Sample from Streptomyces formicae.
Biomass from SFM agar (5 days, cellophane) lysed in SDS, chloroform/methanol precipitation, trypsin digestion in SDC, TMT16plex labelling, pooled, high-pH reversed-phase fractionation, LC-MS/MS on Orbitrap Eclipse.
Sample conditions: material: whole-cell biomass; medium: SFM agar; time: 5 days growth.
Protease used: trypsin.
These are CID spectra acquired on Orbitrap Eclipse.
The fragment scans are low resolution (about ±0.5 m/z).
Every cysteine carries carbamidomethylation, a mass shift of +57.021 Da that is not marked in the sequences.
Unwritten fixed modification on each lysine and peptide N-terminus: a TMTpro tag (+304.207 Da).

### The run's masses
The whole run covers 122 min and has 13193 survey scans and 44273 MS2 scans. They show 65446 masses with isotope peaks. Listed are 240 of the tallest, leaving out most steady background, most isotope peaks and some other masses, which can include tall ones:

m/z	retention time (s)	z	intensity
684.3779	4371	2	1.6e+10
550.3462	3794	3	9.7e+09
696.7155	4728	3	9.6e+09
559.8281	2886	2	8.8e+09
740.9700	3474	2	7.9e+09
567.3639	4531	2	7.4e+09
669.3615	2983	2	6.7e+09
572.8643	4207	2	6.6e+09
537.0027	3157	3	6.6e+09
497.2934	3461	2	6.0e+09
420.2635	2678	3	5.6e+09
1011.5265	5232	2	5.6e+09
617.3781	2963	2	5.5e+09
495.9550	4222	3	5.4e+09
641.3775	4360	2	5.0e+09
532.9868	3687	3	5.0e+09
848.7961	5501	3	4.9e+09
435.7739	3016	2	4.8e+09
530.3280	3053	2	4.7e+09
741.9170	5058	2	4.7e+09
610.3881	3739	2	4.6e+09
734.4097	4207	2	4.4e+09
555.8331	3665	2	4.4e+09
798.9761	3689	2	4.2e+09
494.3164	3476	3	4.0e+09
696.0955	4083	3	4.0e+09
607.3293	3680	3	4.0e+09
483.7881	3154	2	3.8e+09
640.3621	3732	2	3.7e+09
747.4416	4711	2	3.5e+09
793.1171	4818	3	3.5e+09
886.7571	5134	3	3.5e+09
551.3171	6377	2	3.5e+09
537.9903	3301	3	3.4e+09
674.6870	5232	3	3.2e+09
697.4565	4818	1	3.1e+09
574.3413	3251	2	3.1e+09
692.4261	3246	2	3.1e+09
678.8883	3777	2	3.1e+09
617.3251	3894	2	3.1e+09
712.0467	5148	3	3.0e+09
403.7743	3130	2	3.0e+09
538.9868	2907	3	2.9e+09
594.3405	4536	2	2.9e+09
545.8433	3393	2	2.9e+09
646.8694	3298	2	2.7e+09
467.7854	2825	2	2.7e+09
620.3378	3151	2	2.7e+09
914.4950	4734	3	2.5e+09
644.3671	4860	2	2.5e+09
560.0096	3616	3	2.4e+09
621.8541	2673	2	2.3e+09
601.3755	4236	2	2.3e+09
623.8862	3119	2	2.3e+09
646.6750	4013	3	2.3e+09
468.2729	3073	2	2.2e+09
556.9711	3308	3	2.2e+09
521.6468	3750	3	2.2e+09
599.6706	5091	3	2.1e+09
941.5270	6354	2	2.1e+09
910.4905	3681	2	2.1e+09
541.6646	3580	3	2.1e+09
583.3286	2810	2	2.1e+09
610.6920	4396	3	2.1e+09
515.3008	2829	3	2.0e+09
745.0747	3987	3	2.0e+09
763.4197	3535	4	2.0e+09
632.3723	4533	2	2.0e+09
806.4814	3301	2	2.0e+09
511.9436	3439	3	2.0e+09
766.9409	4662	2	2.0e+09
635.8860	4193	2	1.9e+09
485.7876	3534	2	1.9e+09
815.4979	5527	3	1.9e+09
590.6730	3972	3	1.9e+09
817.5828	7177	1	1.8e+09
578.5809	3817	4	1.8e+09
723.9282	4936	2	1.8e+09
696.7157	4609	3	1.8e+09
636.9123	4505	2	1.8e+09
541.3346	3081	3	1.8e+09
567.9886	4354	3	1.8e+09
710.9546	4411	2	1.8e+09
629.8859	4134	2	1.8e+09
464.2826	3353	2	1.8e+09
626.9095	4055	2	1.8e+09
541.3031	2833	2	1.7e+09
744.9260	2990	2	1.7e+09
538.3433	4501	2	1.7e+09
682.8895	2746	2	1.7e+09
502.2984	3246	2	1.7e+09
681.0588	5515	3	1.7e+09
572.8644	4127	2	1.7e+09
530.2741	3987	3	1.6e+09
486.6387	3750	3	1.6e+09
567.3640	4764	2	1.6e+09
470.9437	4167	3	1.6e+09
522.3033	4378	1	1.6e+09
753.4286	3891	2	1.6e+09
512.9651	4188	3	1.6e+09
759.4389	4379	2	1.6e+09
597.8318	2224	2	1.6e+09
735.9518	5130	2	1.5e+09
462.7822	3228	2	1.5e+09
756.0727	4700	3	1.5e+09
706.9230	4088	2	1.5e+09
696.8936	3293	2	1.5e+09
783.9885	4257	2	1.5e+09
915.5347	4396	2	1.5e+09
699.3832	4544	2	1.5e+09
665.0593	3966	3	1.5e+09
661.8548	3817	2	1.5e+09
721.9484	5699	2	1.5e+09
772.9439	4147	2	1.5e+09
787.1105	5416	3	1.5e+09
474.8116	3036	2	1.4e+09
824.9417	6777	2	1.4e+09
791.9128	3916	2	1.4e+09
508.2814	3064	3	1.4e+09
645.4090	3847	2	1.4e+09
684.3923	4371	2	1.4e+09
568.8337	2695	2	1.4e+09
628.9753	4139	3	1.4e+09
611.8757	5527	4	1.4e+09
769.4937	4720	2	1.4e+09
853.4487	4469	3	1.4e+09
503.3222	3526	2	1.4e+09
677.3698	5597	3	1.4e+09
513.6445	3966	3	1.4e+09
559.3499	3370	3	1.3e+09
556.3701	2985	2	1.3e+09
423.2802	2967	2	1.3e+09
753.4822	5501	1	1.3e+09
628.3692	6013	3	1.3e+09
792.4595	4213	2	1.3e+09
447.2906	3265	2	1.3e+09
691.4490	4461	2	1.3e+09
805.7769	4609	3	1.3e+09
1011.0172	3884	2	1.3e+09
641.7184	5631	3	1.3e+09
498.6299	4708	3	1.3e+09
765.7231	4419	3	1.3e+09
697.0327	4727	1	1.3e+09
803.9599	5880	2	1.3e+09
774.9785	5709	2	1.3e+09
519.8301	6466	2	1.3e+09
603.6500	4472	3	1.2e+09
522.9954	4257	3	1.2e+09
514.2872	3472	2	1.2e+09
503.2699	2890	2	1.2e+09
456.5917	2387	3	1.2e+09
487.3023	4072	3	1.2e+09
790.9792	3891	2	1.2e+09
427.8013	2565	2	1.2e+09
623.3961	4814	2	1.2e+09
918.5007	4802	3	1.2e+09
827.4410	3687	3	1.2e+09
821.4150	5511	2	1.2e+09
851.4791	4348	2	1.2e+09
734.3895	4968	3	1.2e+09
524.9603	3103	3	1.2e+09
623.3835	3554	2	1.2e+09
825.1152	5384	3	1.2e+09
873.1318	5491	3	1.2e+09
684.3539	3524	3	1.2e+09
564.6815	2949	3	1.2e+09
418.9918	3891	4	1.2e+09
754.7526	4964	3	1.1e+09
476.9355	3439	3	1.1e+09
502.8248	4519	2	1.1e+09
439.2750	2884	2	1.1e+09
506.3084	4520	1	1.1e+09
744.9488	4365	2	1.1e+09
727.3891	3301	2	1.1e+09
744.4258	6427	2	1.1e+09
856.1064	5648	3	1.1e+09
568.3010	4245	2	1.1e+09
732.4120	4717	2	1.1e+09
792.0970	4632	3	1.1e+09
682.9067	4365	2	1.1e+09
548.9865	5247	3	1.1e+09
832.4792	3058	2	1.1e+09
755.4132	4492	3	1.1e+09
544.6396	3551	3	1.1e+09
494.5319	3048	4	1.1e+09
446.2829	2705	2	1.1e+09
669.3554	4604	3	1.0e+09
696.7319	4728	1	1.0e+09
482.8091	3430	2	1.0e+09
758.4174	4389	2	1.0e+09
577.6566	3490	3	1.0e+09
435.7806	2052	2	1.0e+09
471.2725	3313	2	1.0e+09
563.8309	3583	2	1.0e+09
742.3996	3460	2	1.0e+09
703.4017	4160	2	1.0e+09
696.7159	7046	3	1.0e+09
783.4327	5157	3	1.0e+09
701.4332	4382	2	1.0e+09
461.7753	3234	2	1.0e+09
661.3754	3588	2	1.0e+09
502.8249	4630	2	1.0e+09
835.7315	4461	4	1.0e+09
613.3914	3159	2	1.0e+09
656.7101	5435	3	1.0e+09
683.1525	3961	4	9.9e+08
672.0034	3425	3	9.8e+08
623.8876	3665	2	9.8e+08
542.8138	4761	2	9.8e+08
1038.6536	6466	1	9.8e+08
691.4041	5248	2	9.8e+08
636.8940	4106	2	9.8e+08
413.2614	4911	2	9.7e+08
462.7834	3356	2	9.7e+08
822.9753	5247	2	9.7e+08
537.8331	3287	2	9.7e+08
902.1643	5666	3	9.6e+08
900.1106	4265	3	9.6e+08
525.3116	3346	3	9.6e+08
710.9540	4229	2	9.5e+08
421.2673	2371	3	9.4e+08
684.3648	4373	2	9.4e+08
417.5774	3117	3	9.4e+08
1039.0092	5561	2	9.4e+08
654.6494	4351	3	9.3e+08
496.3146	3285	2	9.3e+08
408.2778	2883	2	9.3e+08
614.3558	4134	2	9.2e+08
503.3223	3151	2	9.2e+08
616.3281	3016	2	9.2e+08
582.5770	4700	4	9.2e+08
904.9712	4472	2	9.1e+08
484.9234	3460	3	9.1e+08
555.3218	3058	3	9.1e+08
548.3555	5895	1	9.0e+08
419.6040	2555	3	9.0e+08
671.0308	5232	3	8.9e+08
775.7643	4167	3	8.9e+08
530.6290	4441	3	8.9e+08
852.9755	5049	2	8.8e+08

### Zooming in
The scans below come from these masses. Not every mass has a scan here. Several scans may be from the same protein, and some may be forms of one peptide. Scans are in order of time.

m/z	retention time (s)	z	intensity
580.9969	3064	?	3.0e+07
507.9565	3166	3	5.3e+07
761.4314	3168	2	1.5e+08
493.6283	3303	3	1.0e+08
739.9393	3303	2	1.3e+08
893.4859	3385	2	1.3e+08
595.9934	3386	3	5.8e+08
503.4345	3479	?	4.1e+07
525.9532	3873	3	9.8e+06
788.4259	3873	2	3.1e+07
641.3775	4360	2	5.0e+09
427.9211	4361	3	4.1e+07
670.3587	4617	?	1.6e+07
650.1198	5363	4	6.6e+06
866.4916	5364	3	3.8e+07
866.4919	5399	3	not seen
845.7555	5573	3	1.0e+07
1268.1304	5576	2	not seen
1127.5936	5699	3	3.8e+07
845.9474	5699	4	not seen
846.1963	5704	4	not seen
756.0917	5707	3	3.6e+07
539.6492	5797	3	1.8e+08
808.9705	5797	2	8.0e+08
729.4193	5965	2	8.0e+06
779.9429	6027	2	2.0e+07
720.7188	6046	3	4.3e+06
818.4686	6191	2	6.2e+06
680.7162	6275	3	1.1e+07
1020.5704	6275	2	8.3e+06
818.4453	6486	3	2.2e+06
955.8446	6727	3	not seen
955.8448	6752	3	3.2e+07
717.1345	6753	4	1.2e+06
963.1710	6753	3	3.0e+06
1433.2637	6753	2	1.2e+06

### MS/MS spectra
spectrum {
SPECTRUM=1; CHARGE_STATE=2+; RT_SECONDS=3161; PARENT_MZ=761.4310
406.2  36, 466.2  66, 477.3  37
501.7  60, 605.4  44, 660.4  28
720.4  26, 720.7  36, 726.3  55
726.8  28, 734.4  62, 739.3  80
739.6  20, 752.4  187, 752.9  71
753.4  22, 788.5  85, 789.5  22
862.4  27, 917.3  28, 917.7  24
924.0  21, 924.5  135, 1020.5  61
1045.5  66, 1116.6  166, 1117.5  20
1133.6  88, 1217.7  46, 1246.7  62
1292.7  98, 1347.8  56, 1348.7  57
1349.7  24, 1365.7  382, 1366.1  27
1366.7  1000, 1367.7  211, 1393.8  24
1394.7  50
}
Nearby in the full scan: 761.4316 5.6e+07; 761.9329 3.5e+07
Top candidate: TAQEQSALLTR [confident, 99%]
From: O-methyltransferase (KY5_6675, A0A291QJR9)
Interpreted peaks: 406.2 b1, 477.3 b2, 605.4 b3, 660.4 y6, 734.4 b4, 752.4 p-H2O(2+), 788.5 y7, 789.5 y7+i, 862.4 b5, 1020.5 b7, 1045.5 y9, 1116.6 y10, 1117.5 y10+i, 1133.6 b8, 1246.7 b9, 1347.8 b10, 1348.7 b10+i

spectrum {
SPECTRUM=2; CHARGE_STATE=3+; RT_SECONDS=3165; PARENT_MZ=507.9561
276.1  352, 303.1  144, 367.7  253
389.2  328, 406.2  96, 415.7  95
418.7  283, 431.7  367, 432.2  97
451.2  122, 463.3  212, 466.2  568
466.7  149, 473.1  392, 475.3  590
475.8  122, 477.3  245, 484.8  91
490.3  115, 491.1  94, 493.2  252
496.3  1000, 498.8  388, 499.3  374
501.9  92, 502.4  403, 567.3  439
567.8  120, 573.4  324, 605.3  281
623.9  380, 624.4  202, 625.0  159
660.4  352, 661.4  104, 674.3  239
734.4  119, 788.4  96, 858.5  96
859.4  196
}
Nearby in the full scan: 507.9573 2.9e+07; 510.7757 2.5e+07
The same neutral mass as scan 1, in a different charge state and at about the same time. Shared peaks include that scan's b1, b2, b3, b4, y6 and y7.
Top candidate: TAQEQSALLTR [confident, 99%]
From: O-methyltransferase (KY5_6675, A0A291QJR9)
Interpreted peaks: 276.1 y2, 389.2 y3, 406.2 b1, 431.7 b5(2+), 466.2 b6-H2O(2+), 475.3 b6(2+), 477.3 b2, 502.4 y4, 567.3 b8(2+), 573.4 y5, 605.3 b3, 623.9 b9(2+), 660.4 y6, 661.4 y6+i, 674.3 b10(2+), 734.4 b4, 788.4 y7

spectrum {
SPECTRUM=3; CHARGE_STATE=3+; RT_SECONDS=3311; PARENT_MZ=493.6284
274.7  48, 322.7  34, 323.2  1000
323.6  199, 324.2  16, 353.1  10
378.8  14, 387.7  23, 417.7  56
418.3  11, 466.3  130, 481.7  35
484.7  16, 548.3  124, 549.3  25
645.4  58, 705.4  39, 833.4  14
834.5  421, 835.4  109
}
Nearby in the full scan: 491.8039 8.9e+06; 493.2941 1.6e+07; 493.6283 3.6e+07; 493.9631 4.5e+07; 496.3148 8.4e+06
Top candidate: LASEEPPK [confident, 99%]
From: non-specific serine/threonine protein kinase (KY5_2389c, A0A291Q7F2)
Interpreted peaks: 274.7 y2(2+), 323.2 y3(2+), 387.7 y4(2+), 417.7 b5(2+), 418.3 b1, 466.3 b6(2+), 548.3 y2, 549.3 y2+i, 645.4 y3, 705.4 b4, 834.5 b5, 835.4 b5+i

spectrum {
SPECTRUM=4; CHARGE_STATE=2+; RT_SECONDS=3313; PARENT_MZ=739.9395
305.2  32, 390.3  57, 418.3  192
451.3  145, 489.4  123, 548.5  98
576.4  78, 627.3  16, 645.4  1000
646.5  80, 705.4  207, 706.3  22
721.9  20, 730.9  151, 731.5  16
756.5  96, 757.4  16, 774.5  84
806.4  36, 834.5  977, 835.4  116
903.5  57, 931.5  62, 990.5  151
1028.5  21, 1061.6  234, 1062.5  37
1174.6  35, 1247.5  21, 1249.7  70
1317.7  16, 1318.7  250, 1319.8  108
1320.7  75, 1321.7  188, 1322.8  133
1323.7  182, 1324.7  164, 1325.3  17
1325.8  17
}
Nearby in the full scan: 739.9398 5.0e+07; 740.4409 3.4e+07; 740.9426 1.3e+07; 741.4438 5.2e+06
The same neutral mass as scan 3, in a different charge state and at about the same time. Recurring here: scan 3's b1, b4, b5 and y3.
Top candidate: LASEEPPK [confident, 99%]
From: non-specific serine/threonine protein kinase (KY5_2389c, A0A291Q7F2)
Interpreted peaks: 390.3 a1, 418.3 b1, 451.3 y1, 489.4 b2, 548.5 y2 or a3, 576.4 b3, 627.3 y3-H2O, 645.4 y3, 646.5 y3+i, 705.4 b4, 706.3 b4+i, 730.9 p-H2O(2+), 756.5 y4-H2O, 774.5 y4, 806.4 a5, 834.5 b5, 835.4 b5+i, 931.5 b6, 990.5 y6, 1028.5 b7, 1061.6 y7, 1062.5 y7+i

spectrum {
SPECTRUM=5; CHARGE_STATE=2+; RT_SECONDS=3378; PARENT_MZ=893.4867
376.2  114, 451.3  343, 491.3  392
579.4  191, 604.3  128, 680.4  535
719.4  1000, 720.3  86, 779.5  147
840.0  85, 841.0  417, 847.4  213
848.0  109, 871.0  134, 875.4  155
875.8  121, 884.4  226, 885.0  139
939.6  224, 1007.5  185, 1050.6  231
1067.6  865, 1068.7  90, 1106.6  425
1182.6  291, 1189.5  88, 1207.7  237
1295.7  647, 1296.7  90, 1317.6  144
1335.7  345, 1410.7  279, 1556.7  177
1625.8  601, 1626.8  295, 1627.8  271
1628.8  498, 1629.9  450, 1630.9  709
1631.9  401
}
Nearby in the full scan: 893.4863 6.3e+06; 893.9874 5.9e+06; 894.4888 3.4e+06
Top candidate: ADLDQCVTQK [confident, 99%]
From: non-specific serine/threonine protein kinase (KY5_2389c, A0A291Q7F2)
Interpreted peaks: 376.2 b1, 451.3 y1, 491.3 b2, 579.4 y2, 604.3 b3, 680.4 y3, 719.4 b4, 720.3 b4+i, 779.5 y4, 847.4 b5, 884.4 p-H2O(2+), 939.6 y5, 1007.5 b6, 1050.6 y6-NH3, 1067.6 y6, 1068.7 y6+i, 1106.6 b7, 1182.6 y7, 1189.5 b8-H2O, 1207.7 b8, 1295.7 y8, 1296.7 y8+i, 1317.6 b9-H2O, 1335.7 b9, 1410.7 y9

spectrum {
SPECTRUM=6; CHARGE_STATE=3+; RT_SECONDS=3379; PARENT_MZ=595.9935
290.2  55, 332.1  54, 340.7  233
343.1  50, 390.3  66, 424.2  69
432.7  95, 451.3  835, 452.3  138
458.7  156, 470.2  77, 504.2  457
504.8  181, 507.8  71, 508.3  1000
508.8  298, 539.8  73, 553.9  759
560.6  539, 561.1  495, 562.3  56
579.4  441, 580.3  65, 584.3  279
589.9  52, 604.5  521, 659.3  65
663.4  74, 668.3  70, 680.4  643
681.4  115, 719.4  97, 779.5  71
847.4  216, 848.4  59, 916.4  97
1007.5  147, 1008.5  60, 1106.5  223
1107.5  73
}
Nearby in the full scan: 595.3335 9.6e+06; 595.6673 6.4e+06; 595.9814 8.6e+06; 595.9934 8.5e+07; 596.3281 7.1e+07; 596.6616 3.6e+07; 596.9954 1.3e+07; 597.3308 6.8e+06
The same neutral mass as scan 5, at another charge and at about the same time. Recurring here: that scan's b4, b5, b6, b7, y1, y2, y3 and y4.
Top candidate: ADLDQCVTQK [confident, 99%]
From: non-specific serine/threonine protein kinase (KY5_2389c, A0A291Q7F2)
Interpreted peaks: 290.2 y2(2+), 340.7 y3(2+), 390.3 y4(2+), 424.2 b5(2+), 451.3 y1, 452.3 y1+i, 470.2 y5(2+), 504.2 b6(2+), 553.9 b7(2+), 579.4 y2, 580.3 y2+i, 604.5 b8(2+), 659.3 b9-H2O(2+), 663.4 y3-NH3, 668.3 b9(2+), 680.4 y3, 681.4 y3+i, 719.4 b4, 779.5 y4, 847.4 b5, 848.4 b5+i, 1007.5 b6, 1008.5 b6+i, 1106.5 b7, 1107.5 b7+i

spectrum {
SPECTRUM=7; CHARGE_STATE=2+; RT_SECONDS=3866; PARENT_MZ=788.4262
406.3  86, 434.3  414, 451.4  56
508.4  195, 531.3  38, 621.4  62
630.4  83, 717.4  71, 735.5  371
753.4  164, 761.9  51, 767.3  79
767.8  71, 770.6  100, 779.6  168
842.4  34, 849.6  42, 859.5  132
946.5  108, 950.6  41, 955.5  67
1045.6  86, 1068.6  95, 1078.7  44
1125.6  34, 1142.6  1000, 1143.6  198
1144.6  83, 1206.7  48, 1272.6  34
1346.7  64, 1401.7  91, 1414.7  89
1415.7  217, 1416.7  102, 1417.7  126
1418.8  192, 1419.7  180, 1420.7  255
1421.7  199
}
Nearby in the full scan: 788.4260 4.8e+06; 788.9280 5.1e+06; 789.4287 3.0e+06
Top candidate: EPVSAAWVQER [confident, 99%]
From: Transcriptional regulator, MecI family (KY5_0444c, A0A291Q1J5)
Interpreted peaks: 406.3 a1, 434.3 b1, 630.4 b3, 779.6 p-H2O(2+), 842.4 y7-NH3, 859.5 y7 or b6, 946.5 y8, 1045.6 y9 or b7, 1125.6 y10-NH3, 1142.6 y10, 1143.6 y10+i, 1272.6 b9, 1401.7 b10

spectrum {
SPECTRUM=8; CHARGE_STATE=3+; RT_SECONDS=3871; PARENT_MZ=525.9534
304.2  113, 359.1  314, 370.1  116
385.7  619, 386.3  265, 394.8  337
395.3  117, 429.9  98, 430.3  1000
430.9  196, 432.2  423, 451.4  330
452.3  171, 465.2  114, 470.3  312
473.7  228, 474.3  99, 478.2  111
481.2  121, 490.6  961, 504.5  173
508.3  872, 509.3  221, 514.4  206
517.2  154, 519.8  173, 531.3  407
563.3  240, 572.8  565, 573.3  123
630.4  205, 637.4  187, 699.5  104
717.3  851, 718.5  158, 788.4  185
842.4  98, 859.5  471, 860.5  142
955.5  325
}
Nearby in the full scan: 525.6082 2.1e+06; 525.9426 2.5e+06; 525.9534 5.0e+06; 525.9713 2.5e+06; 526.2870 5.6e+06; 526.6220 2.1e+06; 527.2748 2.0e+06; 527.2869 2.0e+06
Top candidate: EPVSAAWVQER [confident, 99%]
From: Transcriptional regulator, MecI family (KY5_0444c, A0A291Q1J5)
Interpreted peaks: 304.2 y2, 359.1 y5(2+), 385.7 b5-H2O(2+) or y6-H2O(2+), 394.8 y6(2+) or b5(2+), 430.3 y7(2+) or b6(2+), 432.2 y3, 473.7 y8(2+), 531.3 y4 or b2, 572.8 b8(2+), 630.4 b3, 717.3 y5 or b4, 788.4 y6 or b5, 842.4 y7-NH3, 859.5 y7 or b6

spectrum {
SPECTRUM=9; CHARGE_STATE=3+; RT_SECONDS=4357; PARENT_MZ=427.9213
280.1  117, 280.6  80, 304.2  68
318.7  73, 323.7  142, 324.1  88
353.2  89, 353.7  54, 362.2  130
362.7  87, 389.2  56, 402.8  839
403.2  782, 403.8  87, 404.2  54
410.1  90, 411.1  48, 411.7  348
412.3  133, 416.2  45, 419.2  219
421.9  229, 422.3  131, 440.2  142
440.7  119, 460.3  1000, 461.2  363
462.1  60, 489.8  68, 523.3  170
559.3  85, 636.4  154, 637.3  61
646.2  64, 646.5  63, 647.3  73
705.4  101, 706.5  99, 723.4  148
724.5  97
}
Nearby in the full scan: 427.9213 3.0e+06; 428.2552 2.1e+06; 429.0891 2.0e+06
Top candidate: AFLSVGVER [confident, 99%]
From: O-methyltransferase (KY5_6675, A0A291QJR9)
Interpreted peaks: 280.1 y5(2+), 304.2 y2, 323.7 y6(2+), 353.2 b4-H2O(2+), 362.2 b4(2+), 402.8 b5-H2O(2+), 403.2 y3, 411.7 b5(2+), 421.9 p-H2O(3+), 440.2 b6(2+), 460.3 y4, 461.2 y4+i, 489.8 b7(2+), 523.3 b2, 559.3 y5, 636.4 b3, 637.3 b3+i, 646.2 y6, 705.4 b4-H2O, 723.4 b4

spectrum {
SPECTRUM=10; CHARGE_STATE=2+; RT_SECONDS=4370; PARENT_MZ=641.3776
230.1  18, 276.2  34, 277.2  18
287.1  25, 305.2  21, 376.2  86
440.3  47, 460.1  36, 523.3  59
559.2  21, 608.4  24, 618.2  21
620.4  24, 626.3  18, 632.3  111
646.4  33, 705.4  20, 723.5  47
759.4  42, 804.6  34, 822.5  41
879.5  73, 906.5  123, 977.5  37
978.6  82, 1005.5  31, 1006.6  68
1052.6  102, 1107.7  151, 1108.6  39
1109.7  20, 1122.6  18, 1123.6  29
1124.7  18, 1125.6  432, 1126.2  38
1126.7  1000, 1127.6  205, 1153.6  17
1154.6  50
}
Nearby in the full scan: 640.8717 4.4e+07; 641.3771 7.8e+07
Same neutral mass as scan 9, at another charge and at about the same time. The peaks in common include scan 9's b2, b4, y4, y5 and y6.
Top candidate: AFLSVGVER [confident, 99%]
From: O-methyltransferase (KY5_6675, A0A291QJR9)
Interpreted peaks: 287.1 y2-NH3, 376.2 b1, 460.1 y4, 523.3 b2, 559.2 y5, 608.4 a3, 632.3 p-H2O(2+), 646.4 y6, 705.4 b4-H2O, 723.5 b4, 759.4 y7, 804.6 b5-H2O, 822.5 b5, 879.5 b6, 906.5 y8, 978.6 b7, 1107.7 b8, 1108.6 b8+i

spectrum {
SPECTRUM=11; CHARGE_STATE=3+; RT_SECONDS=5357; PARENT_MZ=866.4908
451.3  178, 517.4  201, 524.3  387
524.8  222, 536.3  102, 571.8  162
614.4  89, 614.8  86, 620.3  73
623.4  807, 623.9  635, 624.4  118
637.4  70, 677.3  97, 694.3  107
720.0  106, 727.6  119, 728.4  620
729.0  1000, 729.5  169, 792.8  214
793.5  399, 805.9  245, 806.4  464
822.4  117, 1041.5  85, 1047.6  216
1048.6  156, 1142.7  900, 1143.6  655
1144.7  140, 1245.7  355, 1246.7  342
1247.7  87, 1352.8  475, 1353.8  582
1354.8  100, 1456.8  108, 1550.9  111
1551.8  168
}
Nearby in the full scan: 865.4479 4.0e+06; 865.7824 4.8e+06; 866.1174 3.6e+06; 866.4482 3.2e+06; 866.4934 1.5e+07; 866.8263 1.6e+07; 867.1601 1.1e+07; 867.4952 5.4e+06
Top candidate: LVPIGDDGAPLPTPQQGWK [confident, 99%]
From: non-specific serine/threonine protein kinase (KY5_2389c, A0A291Q7F2)
Interpreted peaks: 451.3 y1, 517.4 b2, 524.3 y6(2+), 571.8 b9(2+), 614.4 b3, 623.4 y8(2+), 637.4 y2, 677.3 b11(2+) or y3-NH3, 694.3 y3, 727.6 b4, 728.4 y10(2+), 792.8 y12(2+), 822.4 y4, 1041.5 y17(2+), 1047.6 y6, 1048.6 y6+i, 1142.7 b9, 1143.6 b9+i, 1245.7 y8, 1246.7 y8+i, 1352.8 b11, 1550.9 b13

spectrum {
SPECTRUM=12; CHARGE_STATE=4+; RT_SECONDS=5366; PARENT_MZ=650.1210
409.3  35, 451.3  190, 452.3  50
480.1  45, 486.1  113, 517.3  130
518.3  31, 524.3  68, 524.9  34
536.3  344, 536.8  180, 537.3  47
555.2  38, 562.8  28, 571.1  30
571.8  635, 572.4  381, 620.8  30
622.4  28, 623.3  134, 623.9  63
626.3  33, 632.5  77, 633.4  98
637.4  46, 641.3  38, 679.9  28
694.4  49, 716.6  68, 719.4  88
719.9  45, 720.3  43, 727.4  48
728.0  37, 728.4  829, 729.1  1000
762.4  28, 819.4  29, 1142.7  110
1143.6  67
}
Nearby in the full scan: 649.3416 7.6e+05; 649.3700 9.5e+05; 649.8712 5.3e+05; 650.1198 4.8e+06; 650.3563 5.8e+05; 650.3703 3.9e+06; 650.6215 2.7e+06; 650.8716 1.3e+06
The same neutral mass as scan 11, at another charge and at about the same time. Shared peaks include scan 11's b9, b9(2+), y1, y2, y3, y6(2+), y8(2+) and y10(2+).
Top candidate: LVPIGDDGAPLPTPQQGWK [confident, 99%]
From: non-specific serine/threonine protein kinase (KY5_2389c, A0A291Q7F2)
Interpreted peaks: 451.3 y1, 452.3 y1+i, 517.3 b2, 518.3 b2+i, 524.3 y6(2+), 536.3 b8(2+), 562.8 b9-H2O(2+), 571.8 b9(2+), 623.3 y8(2+), 637.4 y2, 679.9 y9(2+), 694.4 y3, 719.4 y10-H2O(2+), 727.4 b4, 728.4 y10(2+), 1142.7 b9, 1143.6 b9+i

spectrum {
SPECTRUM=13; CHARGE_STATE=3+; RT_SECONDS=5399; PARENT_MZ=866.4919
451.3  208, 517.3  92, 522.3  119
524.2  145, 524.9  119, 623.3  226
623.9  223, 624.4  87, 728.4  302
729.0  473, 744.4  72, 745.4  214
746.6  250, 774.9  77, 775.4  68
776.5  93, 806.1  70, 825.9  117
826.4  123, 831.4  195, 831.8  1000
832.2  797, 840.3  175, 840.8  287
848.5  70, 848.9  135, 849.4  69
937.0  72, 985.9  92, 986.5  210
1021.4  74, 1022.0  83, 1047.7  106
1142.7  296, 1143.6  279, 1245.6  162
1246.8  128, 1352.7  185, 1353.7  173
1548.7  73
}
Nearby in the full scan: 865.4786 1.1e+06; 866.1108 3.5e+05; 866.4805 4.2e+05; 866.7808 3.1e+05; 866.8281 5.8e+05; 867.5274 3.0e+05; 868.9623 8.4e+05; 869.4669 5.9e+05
The same neutral mass as scan 12, in a different charge state. Recurring here: scan 12's b2, b9, y1, y6(2+), y8(2+) and y10(2+).
Top candidate: LVPIGDDGAPLPTPQQGWK [leaning, 75%]
From: non-specific serine/threonine protein kinase (KY5_2389c, A0A291Q7F2), if the peptide is right
Interpreted peaks: 451.3 y1, 517.3 b2, 524.2 y6(2+), 623.3 y8(2+), 728.4 y10(2+), 986.5 a7, 1047.7 y6, 1142.7 b9, 1245.6 y8, 1246.8 y8+i, 1352.7 b11, 1353.7 b11+i

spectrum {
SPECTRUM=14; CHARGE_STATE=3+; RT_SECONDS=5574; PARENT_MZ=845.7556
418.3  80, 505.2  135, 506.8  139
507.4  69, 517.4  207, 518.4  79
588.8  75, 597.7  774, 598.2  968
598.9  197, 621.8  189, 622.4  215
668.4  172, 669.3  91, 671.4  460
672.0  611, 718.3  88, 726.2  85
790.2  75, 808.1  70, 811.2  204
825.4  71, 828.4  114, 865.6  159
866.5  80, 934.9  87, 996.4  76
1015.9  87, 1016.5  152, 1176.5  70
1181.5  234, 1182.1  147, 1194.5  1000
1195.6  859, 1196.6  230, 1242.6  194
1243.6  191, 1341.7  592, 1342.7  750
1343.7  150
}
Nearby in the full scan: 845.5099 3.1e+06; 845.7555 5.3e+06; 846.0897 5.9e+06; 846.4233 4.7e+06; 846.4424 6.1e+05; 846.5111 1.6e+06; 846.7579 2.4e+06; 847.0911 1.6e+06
Top candidate: LVGGSFFDDVPTGGDVYCVAR [fairly confident, 90%]
From: O-methyltransferase (KY5_6675, A0A291QJR9)
Interpreted peaks: 418.3 b1, 505.2 y4, 506.8 b7(2+), 517.4 b2, 518.4 b2+i, 588.8 y11-H2O(2+), 598.2 y11(2+), 621.8 b9(2+), 668.4 y5, 669.3 y5+i, 671.4 b10(2+), 718.3 b5, 790.2 b13-H2O(2+), 865.6 b6, 866.5 b6+i, 934.9 b16(2+), 996.4 y9, 1016.5 b17(2+), 1176.5 y11-H2O, 1181.5 b20(2+), 1194.5 y11, 1195.6 y11+i, 1242.6 b9, 1243.6 b9+i, 1341.7 b10

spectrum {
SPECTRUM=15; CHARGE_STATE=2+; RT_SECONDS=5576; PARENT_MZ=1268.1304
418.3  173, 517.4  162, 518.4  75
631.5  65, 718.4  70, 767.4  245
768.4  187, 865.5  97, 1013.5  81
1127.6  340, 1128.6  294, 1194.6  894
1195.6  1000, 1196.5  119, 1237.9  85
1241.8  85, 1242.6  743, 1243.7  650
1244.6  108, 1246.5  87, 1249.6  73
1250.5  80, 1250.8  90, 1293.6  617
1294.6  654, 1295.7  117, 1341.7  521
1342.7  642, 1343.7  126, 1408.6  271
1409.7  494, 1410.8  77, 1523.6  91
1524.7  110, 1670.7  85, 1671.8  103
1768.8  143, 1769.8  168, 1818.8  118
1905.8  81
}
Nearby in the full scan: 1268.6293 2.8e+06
The same neutral mass as scan 14, in a different charge state and at about the same time. Shared peaks include that scan's b1, b2, b5, b6, b9, b10 and y11.
Top candidate: LVGGSFFDDVPTGGDVYCVAR [confident, 99%]
From: O-methyltransferase (KY5_6675, A0A291QJR9)
Interpreted peaks: 418.3 b1, 517.4 b2, 518.4 b2+i, 631.5 b4, 718.4 b5, 767.4 y6, 865.5 b6, 1127.6 b8, 1128.6 b8+i, 1194.6 y11, 1242.6 b9, 1243.7 b9+i, 1293.6 y12, 1341.7 b10, 1408.6 y13, 1523.6 y14, 1670.7 y15, 1671.8 y15+i, 1768.8 b15, 1769.8 b15+i

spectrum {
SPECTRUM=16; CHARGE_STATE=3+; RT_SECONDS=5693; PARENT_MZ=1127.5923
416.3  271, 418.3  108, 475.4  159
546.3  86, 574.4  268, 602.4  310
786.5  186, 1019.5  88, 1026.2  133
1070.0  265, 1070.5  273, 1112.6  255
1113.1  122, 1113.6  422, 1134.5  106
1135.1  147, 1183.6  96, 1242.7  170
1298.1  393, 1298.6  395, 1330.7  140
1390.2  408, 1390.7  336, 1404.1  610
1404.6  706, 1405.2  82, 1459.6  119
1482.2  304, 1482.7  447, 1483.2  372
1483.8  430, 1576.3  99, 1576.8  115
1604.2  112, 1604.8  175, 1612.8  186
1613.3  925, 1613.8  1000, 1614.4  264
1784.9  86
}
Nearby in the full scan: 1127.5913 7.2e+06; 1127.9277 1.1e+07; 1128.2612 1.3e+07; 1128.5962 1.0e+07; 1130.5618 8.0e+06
Top candidate: LGVPDVLDETPRPVEEFAPGLGADADALGR [confident, 99%]
From: O-methyltransferase (KY5_6675, A0A291QJR9)
Interpreted peaks: 416.3 y4, 418.3 b1, 475.4 b2, 546.3 a3, 574.4 b3, 602.4 y6, 786.5 b5, 1019.5 y20(2+), 1026.2 b16(2+), 1070.5 y21(2+), 1112.6 y12, 1113.6 b8, 1134.5 y22(2+), 1183.6 y13 or b19(2+), 1242.7 b9, 1298.6 y25(2+), 1330.7 y14, 1390.2 b24(2+), 1404.6 y27(2+), 1459.6 y15, 1482.7 y29(2+), 1483.2 b26(2+), 1604.2 b29(2+), 1784.9 y18

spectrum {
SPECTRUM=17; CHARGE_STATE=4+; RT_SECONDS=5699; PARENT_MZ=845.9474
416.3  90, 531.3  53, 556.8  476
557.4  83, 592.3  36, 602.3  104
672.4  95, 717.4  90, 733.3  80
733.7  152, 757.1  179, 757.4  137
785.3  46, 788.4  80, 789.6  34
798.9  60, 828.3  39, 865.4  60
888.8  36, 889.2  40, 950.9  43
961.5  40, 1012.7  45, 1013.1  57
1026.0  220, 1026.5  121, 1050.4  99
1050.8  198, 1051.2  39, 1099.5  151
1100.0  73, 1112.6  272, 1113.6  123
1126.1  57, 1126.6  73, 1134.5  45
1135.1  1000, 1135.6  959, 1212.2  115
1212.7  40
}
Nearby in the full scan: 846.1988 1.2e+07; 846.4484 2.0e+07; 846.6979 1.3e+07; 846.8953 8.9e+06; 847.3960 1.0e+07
The same neutral mass as scan 16, in a different charge state and at about the same time. Recurring here: that scan's b16(2+), y4, y6, y12 and y22(2+).
Top candidate: LGVPDVLDETPRPVEEFAPGLGADADALGR [fairly confident, 90%]
From: O-methyltransferase (KY5_6675, A0A291QJR9)
Interpreted peaks: 416.3 y4, 531.3 y5, 556.8 y12(2+), 592.3 y13(2+), 602.3 y6, 672.4 b10(2+), 717.4 y7, 757.1 y22(3+), 788.4 y8, 798.9 b12(2+), 828.3 y9-NH3, 961.5 b15(2+), 1026.0 b16(2+), 1099.5 b17(2+), 1112.6 y12, 1134.5 y22(2+), 1212.2 b20(2+)

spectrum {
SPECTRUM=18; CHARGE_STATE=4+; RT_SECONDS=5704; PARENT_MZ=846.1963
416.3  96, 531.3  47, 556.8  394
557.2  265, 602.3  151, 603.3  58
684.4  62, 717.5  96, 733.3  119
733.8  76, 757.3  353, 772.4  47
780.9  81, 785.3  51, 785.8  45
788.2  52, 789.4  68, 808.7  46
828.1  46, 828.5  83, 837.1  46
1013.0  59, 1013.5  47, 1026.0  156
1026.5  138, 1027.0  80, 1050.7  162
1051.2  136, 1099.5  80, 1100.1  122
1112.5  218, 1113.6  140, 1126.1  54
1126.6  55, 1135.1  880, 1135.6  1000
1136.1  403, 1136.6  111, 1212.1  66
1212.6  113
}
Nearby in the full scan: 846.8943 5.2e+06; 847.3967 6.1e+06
Top candidate: LGVPDVLDETPRPVEEFAPGLGADADALGR selected as M+1 [fairly confident, 90%]
From: O-methyltransferase (KY5_6675, A0A291QJR9)
Interpreted peaks: 416.3 y4, 531.3 y5, 556.8 y12(2+), 602.3 y6, 603.3 y6+i, 717.5 y7, 785.8 y16-H2O(2+), 788.2 y8, 1026.0 b16(2+), 1100.1 b17(2+), 1112.5 y12, 1135.6 b18(2+), 1212.6 b20(2+)

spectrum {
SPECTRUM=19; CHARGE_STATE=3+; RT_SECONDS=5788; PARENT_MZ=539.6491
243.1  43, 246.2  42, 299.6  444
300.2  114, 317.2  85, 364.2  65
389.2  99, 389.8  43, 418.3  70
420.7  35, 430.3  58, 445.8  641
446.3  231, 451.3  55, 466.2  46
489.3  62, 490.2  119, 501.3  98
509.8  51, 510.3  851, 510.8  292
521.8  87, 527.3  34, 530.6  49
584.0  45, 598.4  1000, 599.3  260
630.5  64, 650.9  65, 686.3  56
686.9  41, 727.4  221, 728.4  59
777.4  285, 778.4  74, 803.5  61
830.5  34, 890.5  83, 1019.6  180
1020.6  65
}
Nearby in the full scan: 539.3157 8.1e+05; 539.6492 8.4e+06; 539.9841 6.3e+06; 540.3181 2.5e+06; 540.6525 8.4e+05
Top candidate: LPDFLEPALAAR [confident, 99%]
From: non-specific serine/threonine protein kinase (KY5_2389c, A0A291Q7F2)
Interpreted peaks: 246.2 y2, 299.6 y6(2+), 317.2 y3, 364.2 y7(2+), 389.2 b4(2+), 418.3 b1, 420.7 y8(2+), 430.3 y4, 445.8 b5(2+), 501.3 y5, 510.3 b6(2+), 598.4 y6, 599.3 y6+i, 630.5 b3, 650.9 b9(2+), 686.3 b10(2+), 727.4 y7, 728.4 y7+i, 777.4 b4, 778.4 b4+i, 890.5 b5, 1019.6 b6, 1020.6 b6+i

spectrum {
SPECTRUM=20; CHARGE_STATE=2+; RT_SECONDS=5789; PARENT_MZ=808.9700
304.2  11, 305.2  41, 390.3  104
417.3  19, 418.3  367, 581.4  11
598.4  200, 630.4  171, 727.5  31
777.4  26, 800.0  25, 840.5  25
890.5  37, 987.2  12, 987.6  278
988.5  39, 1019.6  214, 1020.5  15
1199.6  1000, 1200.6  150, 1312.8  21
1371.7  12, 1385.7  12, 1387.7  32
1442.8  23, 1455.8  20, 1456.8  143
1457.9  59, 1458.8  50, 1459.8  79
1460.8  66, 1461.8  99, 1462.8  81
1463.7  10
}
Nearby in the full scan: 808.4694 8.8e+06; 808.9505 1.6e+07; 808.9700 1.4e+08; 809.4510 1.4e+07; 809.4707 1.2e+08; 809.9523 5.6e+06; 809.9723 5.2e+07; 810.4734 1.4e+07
Same neutral mass as scan 19, at another charge and at about the same time. The peaks in common include scan 19's b1, b3, b4, b5, b6, y6 and y7.
Top candidate: LPDFLEPALAAR [confident, 99%]
From: non-specific serine/threonine protein kinase (KY5_2389c, A0A291Q7F2)
Interpreted peaks: 390.3 a1, 418.3 b1, 581.4 y6-NH3, 598.4 y6, 630.4 b3, 727.5 y7, 777.4 b4, 800.0 p-H2O(2+), 840.5 y8, 890.5 b5, 987.6 y9, 988.5 y9+i, 1019.6 b6, 1020.5 b6+i, 1199.6 y11, 1200.6 y11+i, 1371.7 b10, 1442.8 b11

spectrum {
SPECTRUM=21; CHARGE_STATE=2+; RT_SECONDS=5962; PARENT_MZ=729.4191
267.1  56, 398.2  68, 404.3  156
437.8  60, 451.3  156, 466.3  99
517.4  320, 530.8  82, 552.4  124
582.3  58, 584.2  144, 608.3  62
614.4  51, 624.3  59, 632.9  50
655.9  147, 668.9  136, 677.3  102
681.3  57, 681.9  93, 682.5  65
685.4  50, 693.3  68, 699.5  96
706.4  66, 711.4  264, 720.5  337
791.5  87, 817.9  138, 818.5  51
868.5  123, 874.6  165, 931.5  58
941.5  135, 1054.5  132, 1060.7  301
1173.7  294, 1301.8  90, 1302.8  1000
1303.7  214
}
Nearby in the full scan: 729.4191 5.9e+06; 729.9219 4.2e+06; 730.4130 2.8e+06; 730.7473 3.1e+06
Top candidate: VLPLFGELEH [confident, 99%]
From: O-methyltransferase (KY5_6675, A0A291QJR9)
Interpreted peaks: 267.1 y2-H2O, 398.2 y3, 404.3 b1, 517.4 b2, 584.2 y5, 614.4 b3, 699.5 a4, 720.5 p-H2O(2+), 874.6 b5, 931.5 b6, 941.5 y8, 1054.5 y9, 1060.7 b7, 1173.7 b8, 1302.8 b9, 1303.7 b9+i

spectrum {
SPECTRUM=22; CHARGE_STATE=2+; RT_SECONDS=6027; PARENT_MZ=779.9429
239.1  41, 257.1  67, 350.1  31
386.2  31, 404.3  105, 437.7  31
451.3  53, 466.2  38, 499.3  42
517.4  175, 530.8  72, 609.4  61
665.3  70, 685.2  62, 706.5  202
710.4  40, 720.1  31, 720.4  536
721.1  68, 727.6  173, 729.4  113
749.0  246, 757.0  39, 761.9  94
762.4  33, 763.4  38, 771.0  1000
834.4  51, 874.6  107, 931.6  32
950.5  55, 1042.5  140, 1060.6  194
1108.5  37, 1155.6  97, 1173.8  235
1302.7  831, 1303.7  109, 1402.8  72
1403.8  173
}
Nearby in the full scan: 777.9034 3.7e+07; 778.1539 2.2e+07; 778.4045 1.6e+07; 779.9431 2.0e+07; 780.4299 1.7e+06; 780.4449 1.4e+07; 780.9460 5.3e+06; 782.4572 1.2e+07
Compared with scan 21, this peptide measures about 101.05 Da heavier. Recurring here: scan 21's b1, b2, b5, b6, b7, b8 and b9. Moved by the same mass: that scan's y3 to 499.3 (y4 here), y5 to 685.2 (y6 here), y8 to 1042.5 (y9 here), y9 to 1155.6 (y10 here).
Top candidate: VLPLFGELEHT [confident, 99%]
From: O-methyltransferase (KY5_6675, A0A291QJR9)
Interpreted peaks: 239.1 y2-H2O, 257.1 y2, 386.2 y3, 404.3 b1, 499.3 y4, 517.4 b2, 685.2 y6, 720.4 b10(2+), 727.6 b4, 771.0 p-H2O(2+), 874.6 b5, 931.6 b6, 1042.5 y9, 1060.6 b7, 1155.6 y10, 1173.8 b8, 1302.7 b9, 1303.7 b9+i

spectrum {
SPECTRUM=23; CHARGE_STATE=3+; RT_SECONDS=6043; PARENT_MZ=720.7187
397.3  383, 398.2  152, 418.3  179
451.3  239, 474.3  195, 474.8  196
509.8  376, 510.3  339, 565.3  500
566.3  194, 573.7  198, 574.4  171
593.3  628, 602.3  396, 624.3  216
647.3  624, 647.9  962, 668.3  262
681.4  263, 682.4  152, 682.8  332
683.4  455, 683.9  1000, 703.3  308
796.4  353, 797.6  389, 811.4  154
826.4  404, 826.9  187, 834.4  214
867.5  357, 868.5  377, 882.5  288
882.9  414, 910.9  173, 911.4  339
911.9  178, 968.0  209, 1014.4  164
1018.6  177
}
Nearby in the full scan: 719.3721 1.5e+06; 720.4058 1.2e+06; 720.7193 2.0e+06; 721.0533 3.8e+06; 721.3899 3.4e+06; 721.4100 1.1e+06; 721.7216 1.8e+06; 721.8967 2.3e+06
Top candidate: LFPGDIAQFADGGGLGLAH [confident, 99%]
From: non-specific serine/threonine protein kinase (KY5_2389c, A0A291Q7F2)
Interpreted peaks: 397.3 y4, 418.3 b1, 474.3 b6(2+), 510.3 y5, 565.3 b2, 566.3 b2+i, 624.3 y7, 647.9 b9(2+), 681.4 y8, 682.4 y8+i, 683.4 b10(2+), 796.4 y9, 797.6 b13(2+), 826.4 b14(2+), 834.4 b5, 867.5 y10, 882.9 b15(2+), 911.4 b16(2+), 968.0 b17(2+), 1014.4 y11, 1018.6 b7

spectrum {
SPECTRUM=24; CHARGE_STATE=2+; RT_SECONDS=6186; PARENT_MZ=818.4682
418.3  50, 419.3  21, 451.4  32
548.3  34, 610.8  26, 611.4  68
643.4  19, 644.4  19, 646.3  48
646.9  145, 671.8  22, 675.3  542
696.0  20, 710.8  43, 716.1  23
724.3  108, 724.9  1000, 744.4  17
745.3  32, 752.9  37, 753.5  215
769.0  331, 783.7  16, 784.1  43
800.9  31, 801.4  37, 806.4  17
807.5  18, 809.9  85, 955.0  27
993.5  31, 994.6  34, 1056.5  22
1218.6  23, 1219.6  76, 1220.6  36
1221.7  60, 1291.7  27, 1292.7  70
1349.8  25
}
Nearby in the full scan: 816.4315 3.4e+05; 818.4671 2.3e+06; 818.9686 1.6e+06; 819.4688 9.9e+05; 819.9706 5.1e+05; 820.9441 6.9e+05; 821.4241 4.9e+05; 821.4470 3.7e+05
Top candidate: LPSDLYGGLAGVGL [fairly confident, 90%]
From: non-specific serine/threonine protein kinase (KY5_2389c, A0A291Q7F2)
Interpreted peaks: 418.3 b1, 806.4 y9, 993.5 b6, 1218.6 y13, 1291.7 b10

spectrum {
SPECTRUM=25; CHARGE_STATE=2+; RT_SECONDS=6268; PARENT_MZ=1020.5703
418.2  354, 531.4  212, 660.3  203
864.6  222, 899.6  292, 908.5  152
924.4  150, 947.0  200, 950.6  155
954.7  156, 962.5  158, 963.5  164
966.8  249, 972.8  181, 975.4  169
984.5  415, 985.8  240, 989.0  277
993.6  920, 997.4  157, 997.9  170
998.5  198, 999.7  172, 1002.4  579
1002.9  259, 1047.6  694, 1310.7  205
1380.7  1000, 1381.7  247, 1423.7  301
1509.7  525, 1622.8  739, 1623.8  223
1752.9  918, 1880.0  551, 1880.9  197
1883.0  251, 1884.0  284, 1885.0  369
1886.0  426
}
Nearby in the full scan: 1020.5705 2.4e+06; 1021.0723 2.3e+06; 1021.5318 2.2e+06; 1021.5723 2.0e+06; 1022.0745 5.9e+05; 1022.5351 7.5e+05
Top candidate: LLEGFEGPYILTDLR [confident, 98%]
From: non-specific serine/threonine protein kinase (KY5_2389c, A0A291Q7F2)
Interpreted peaks: 418.2 b1, 531.4 b2, 660.3 b3, 864.6 b5, 975.4 b6-H2O, 993.6 b6, 1047.6 y9, 1310.7 b9, 1380.7 y12, 1381.7 y12+i, 1423.7 b10, 1509.7 y13, 1622.8 y14, 1623.8 y14+i, 1752.9 b13

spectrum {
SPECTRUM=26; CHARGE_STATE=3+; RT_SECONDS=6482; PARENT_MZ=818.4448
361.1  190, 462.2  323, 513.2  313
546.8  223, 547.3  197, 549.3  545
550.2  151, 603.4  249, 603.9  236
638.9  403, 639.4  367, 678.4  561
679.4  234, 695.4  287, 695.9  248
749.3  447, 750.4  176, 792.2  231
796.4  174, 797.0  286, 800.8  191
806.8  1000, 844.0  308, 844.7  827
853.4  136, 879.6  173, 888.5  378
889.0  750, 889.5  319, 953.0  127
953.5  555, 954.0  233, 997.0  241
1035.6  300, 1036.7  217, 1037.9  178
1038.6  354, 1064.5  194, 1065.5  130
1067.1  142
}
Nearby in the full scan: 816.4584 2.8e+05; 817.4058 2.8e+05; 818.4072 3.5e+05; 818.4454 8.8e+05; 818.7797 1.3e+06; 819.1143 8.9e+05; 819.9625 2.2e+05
Top candidate: LYGGLAGVGLALDSLAESTGER [fairly confident, 90%]
From: non-specific serine/threonine protein kinase (KY5_2389c, A0A291Q7F2)
Interpreted peaks: 361.1 y3, 462.2 y4, 546.8 b9(2+), 549.3 y5, 550.2 y5+i, 603.4 b10(2+), 638.9 b11(2+), 678.4 y6, 679.4 y6+i, 695.4 b4, 749.3 y7, 750.4 y7+i, 796.4 b14(2+), 844.0 b15-H2O(2+), 853.4 b15(2+), 879.6 b6, 889.0 b16(2+), 953.5 b17(2+), 997.0 b18(2+), 1035.6 b8, 1036.7 b8+i, 1064.5 y10, 1065.5 y10+i

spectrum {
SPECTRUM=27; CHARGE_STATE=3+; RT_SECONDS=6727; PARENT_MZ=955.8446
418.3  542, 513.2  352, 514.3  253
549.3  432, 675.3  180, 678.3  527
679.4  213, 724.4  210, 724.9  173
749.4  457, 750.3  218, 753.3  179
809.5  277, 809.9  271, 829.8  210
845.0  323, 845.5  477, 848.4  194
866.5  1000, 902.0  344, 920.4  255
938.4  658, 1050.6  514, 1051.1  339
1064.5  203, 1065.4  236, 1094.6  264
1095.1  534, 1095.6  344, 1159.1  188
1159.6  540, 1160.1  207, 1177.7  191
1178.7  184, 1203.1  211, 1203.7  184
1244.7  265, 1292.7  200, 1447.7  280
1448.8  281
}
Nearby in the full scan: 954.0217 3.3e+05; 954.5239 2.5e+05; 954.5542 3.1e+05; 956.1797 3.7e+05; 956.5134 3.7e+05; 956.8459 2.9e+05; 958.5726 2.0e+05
Compared with scan 26, the neutral mass is about 412.20 Da heavier. Recurring here: that scan's y5, y6, y7 and y10. Moved by the same mass, divided by the ion's charge: scan 26's b8 to 1447.7 (b12 here), b9(2+) to 753.3 (b13(2+) here), b10(2+) to 809.5 (b14(2+) here), b11(2+) to 845.0 (b15(2+) here), b16(2+) to 1095.1 (b20(2+) here).
Top candidate: LPSDLYGGLAGVGLALDSLAESTGER [fairly confident, 90%]
From: non-specific serine/threonine protein kinase (KY5_2389c, A0A291Q7F2)
Interpreted peaks: 418.3 b1, 549.3 y5, 678.3 y6, 679.4 y6+i, 724.4 b12(2+), 749.4 y7, 750.3 y7+i, 753.3 b13(2+), 809.5 b14(2+), 845.0 b15(2+), 902.0 b16(2+), 1050.6 b7, 1064.5 y10, 1095.1 b20(2+), 1159.1 b21(2+), 1177.7 y11, 1203.1 b22(2+), 1203.7 b9-NH3, 1447.7 b12, 1448.8 b12+i

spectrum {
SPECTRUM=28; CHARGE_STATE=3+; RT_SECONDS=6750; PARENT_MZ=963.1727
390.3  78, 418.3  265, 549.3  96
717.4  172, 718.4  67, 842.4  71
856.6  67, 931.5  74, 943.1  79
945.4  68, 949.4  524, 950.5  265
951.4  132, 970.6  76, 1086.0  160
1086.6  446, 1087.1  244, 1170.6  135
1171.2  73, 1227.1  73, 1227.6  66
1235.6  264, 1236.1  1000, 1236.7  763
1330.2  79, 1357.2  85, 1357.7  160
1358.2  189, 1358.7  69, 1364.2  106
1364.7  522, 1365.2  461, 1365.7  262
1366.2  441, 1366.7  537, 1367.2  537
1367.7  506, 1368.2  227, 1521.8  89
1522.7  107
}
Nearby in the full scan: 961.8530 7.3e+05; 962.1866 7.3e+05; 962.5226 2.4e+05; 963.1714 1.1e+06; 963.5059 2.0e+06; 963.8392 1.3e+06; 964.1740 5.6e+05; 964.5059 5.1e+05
Top candidate: LPSDLYGGLAGVGLALDSLAESTGER, carrying a sodium ion in place of a proton (+21.982 Da) at an undetermined site [tentative, 40%]
From: non-specific serine/threonine protein kinase (KY5_2389c, A0A291Q7F2), if the peptide is right
Interpreted peaks: 390.3 a1, 418.3 b1, 549.3 y5, 717.4 b4, 718.4 b4+i, 931.5 y9-H2O, 949.4 y9, 950.5 y9+i, 1086.0 y22(2+), 1086.6 y10, 1170.6 b21(2+), 1235.6 y25(2+), 1357.7 b25(2+), 1366.7 y13-NH3, 1521.8 y15-H2O, 1522.7 y15-NH3

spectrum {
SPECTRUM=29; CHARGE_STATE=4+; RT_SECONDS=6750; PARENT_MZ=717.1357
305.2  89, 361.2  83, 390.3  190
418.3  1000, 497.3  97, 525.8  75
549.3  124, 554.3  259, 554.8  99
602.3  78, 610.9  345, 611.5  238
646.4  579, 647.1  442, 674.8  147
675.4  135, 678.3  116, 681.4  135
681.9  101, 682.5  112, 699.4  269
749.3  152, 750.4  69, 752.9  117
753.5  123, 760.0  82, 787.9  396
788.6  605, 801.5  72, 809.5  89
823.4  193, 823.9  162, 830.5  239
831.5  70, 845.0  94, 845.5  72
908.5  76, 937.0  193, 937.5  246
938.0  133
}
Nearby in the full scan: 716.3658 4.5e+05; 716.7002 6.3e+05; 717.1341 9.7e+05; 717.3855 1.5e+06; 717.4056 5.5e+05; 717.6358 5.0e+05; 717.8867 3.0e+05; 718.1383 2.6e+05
Same neutral mass as scan 27, in a different charge state and at about the same time. The peaks in common include scan 27's b1, b13(2+), b14(2+), b15(2+), y5, y6 and y7.
Top candidate: LPSDLYGGLAGVGLALDSLAESTGER [fairly confident, 90%]
From: non-specific serine/threonine protein kinase (KY5_2389c, A0A291Q7F2)
Interpreted peaks: 361.2 y3, 390.3 a1, 418.3 b1, 497.3 b2-H2O or b6(2+), 525.8 b7(2+), 549.3 y5, 602.3 b3, 610.9 b9(2+), 646.4 b10(2+), 678.3 y6, 681.4 y13(2+), 699.4 b4-H2O, 749.3 y7, 752.9 b13(2+), 787.9 y16(2+), 809.5 b14(2+), 823.4 y17(2+), 830.5 b5, 831.5 b5+i, 845.0 b15(2+), 908.5 y19(2+), 937.5 y20(2+)

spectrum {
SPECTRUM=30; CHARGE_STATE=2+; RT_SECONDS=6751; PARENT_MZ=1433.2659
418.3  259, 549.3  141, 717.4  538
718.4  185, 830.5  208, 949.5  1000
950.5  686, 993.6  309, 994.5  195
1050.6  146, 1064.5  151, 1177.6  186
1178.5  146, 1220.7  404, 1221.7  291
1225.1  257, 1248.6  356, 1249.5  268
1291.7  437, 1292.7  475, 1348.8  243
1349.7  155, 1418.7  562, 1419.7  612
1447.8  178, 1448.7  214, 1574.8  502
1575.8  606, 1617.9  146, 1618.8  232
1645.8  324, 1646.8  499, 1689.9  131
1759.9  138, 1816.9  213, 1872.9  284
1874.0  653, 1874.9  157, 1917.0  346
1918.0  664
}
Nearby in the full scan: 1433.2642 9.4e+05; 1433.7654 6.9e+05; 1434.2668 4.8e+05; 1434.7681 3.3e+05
The same neutral mass as scan 29, at another charge and at about the same time. The peaks in common include scan 29's b1, b5 and y5.
Top candidate: LPSDLYGGLAGVGLALDSLAESTGER [confident, 99%]
From: non-specific serine/threonine protein kinase (KY5_2389c, A0A291Q7F2)
Interpreted peaks: 418.3 b1, 549.3 y5, 717.4 b4, 718.4 b4+i, 830.5 b5, 949.5 y9, 950.5 y9+i, 993.6 b6, 994.5 b6+i, 1050.6 b7, 1064.5 y10, 1177.6 y11, 1178.5 y11+i, 1220.7 b9, 1221.7 b9+i, 1225.1 y25(2+), 1248.6 y12, 1249.5 y12+i, 1291.7 b10, 1348.8 b11, 1349.7 b11+i, 1418.7 y14, 1447.8 b12, 1574.8 y16, 1575.8 y16+i, 1617.9 b14, 1645.8 y17, 1872.9 y20, 1917.0 b17

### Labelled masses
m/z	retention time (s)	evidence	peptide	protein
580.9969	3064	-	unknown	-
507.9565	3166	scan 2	TAQEQSALLTR	O-methyltransferase (A0A291QJR9)
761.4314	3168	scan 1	TAQEQSALLTR	O-methyltransferase (A0A291QJR9)
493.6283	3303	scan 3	LASEEPPK	non-specific serine/threonine protein kinase (A0A291Q7F2)
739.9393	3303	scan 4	LASEEPPK	non-specific serine/threonine protein kinase (A0A291Q7F2)
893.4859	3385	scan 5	ADLDQCVTQK	non-specific serine/threonine protein kinase (A0A291Q7F2)
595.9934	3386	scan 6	ADLDQCVTQK	non-specific serine/threonine protein kinase (A0A291Q7F2)
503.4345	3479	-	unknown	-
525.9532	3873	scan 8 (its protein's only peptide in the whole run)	EPVSAAWVQER	Transcriptional regulator, MecI family (A0A291Q1J5) (rests on one peptide)
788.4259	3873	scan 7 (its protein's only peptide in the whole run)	EPVSAAWVQER	Transcriptional regulator, MecI family (A0A291Q1J5) (rests on one peptide)
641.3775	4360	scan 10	AFLSVGVER	O-methyltransferase (A0A291QJR9)
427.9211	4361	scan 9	AFLSVGVER	O-methyltransferase (A0A291QJR9)
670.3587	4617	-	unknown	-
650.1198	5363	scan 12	LVPIGDDGAPLPTPQQGWK	non-specific serine/threonine protein kinase (A0A291Q7F2)
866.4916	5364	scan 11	LVPIGDDGAPLPTPQQGWK	non-specific serine/threonine protein kinase (A0A291Q7F2)
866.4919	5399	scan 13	LVPIGDDGAPLPTPQQGWK (uncertain)	non-specific serine/threonine protein kinase (A0A291Q7F2), if the peptide is right
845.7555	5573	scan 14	LVGGSFFDDVPTGGDVYCVAR	O-methyltransferase (A0A291QJR9)
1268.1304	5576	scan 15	LVGGSFFDDVPTGGDVYCVAR	O-methyltransferase (A0A291QJR9)
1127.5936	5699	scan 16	LGVPDVLDETPRPVEEFAPGLGADADALGR	O-methyltransferase (A0A291QJR9)
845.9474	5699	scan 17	LGVPDVLDETPRPVEEFAPGLGADADALGR	O-methyltransferase (A0A291QJR9)
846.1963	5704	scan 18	LGVPDVLDETPRPVEEFAPGLGADADALGR selected as M+1	O-methyltransferase (A0A291QJR9)
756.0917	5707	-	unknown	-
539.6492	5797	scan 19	LPDFLEPALAAR	non-specific serine/threonine protein kinase (A0A291Q7F2)
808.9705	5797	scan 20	LPDFLEPALAAR	non-specific serine/threonine protein kinase (A0A291Q7F2)
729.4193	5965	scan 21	VLPLFGELEH	O-methyltransferase (A0A291QJR9)
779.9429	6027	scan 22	VLPLFGELEHT	O-methyltransferase (A0A291QJR9)
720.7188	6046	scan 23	LFPGDIAQFADGGGLGLAH	non-specific serine/threonine protein kinase (A0A291Q7F2)
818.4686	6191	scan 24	LPSDLYGGLAGVGL	non-specific serine/threonine protein kinase (A0A291Q7F2)
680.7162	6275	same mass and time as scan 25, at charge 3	LLEGFEGPYILTDLR	non-specific serine/threonine protein kinase (A0A291Q7F2)
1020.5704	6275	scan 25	LLEGFEGPYILTDLR	non-specific serine/threonine protein kinase (A0A291Q7F2)
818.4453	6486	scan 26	LYGGLAGVGLALDSLAESTGER	non-specific serine/threonine protein kinase (A0A291Q7F2)
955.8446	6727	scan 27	LPSDLYGGLAGVGLALDSLAESTGER	non-specific serine/threonine protein kinase (A0A291Q7F2)
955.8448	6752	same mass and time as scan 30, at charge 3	LPSDLYGGLAGVGLALDSLAESTGER	non-specific serine/threonine protein kinase (A0A291Q7F2)
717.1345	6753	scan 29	LPSDLYGGLAGVGLALDSLAESTGER	non-specific serine/threonine protein kinase (A0A291Q7F2)
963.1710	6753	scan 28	LPSDLYGGLAGVGLALDSLAESTGER + a sodium ion in place of a proton (+21.982 Da) (site open) (only a guess)	non-specific serine/threonine protein kinase (A0A291Q7F2), if the peptide is right
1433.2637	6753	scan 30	LPSDLYGGLAGVGLALDSLAESTGER	non-specific serine/threonine protein kinase (A0A291Q7F2)

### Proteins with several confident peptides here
- Scans 1, 2, 9, 10, 14, 15, 16, 17, 18, 21 and 22: 6 peptides of O-methyltransferase (KY5_6675, A0A291QJR9). These scans cover residues 2-12, 29-58, 96-115 and 222-242 of its 341 residues.
- Scans 3, 4, 5, 6, 11, 12, 19, 20, 23, 24, 25, 26, 27, 29 and 30: 9 peptides of non-specific serine/threonine protein kinase (KY5_2389c, A0A291Q7F2). These scans cover residues 56-74, 148-162, 215-226, 561-579, 653-678, 695-702 and 743-752 of its 910 residues. Scans 13 and 28 may belong here too.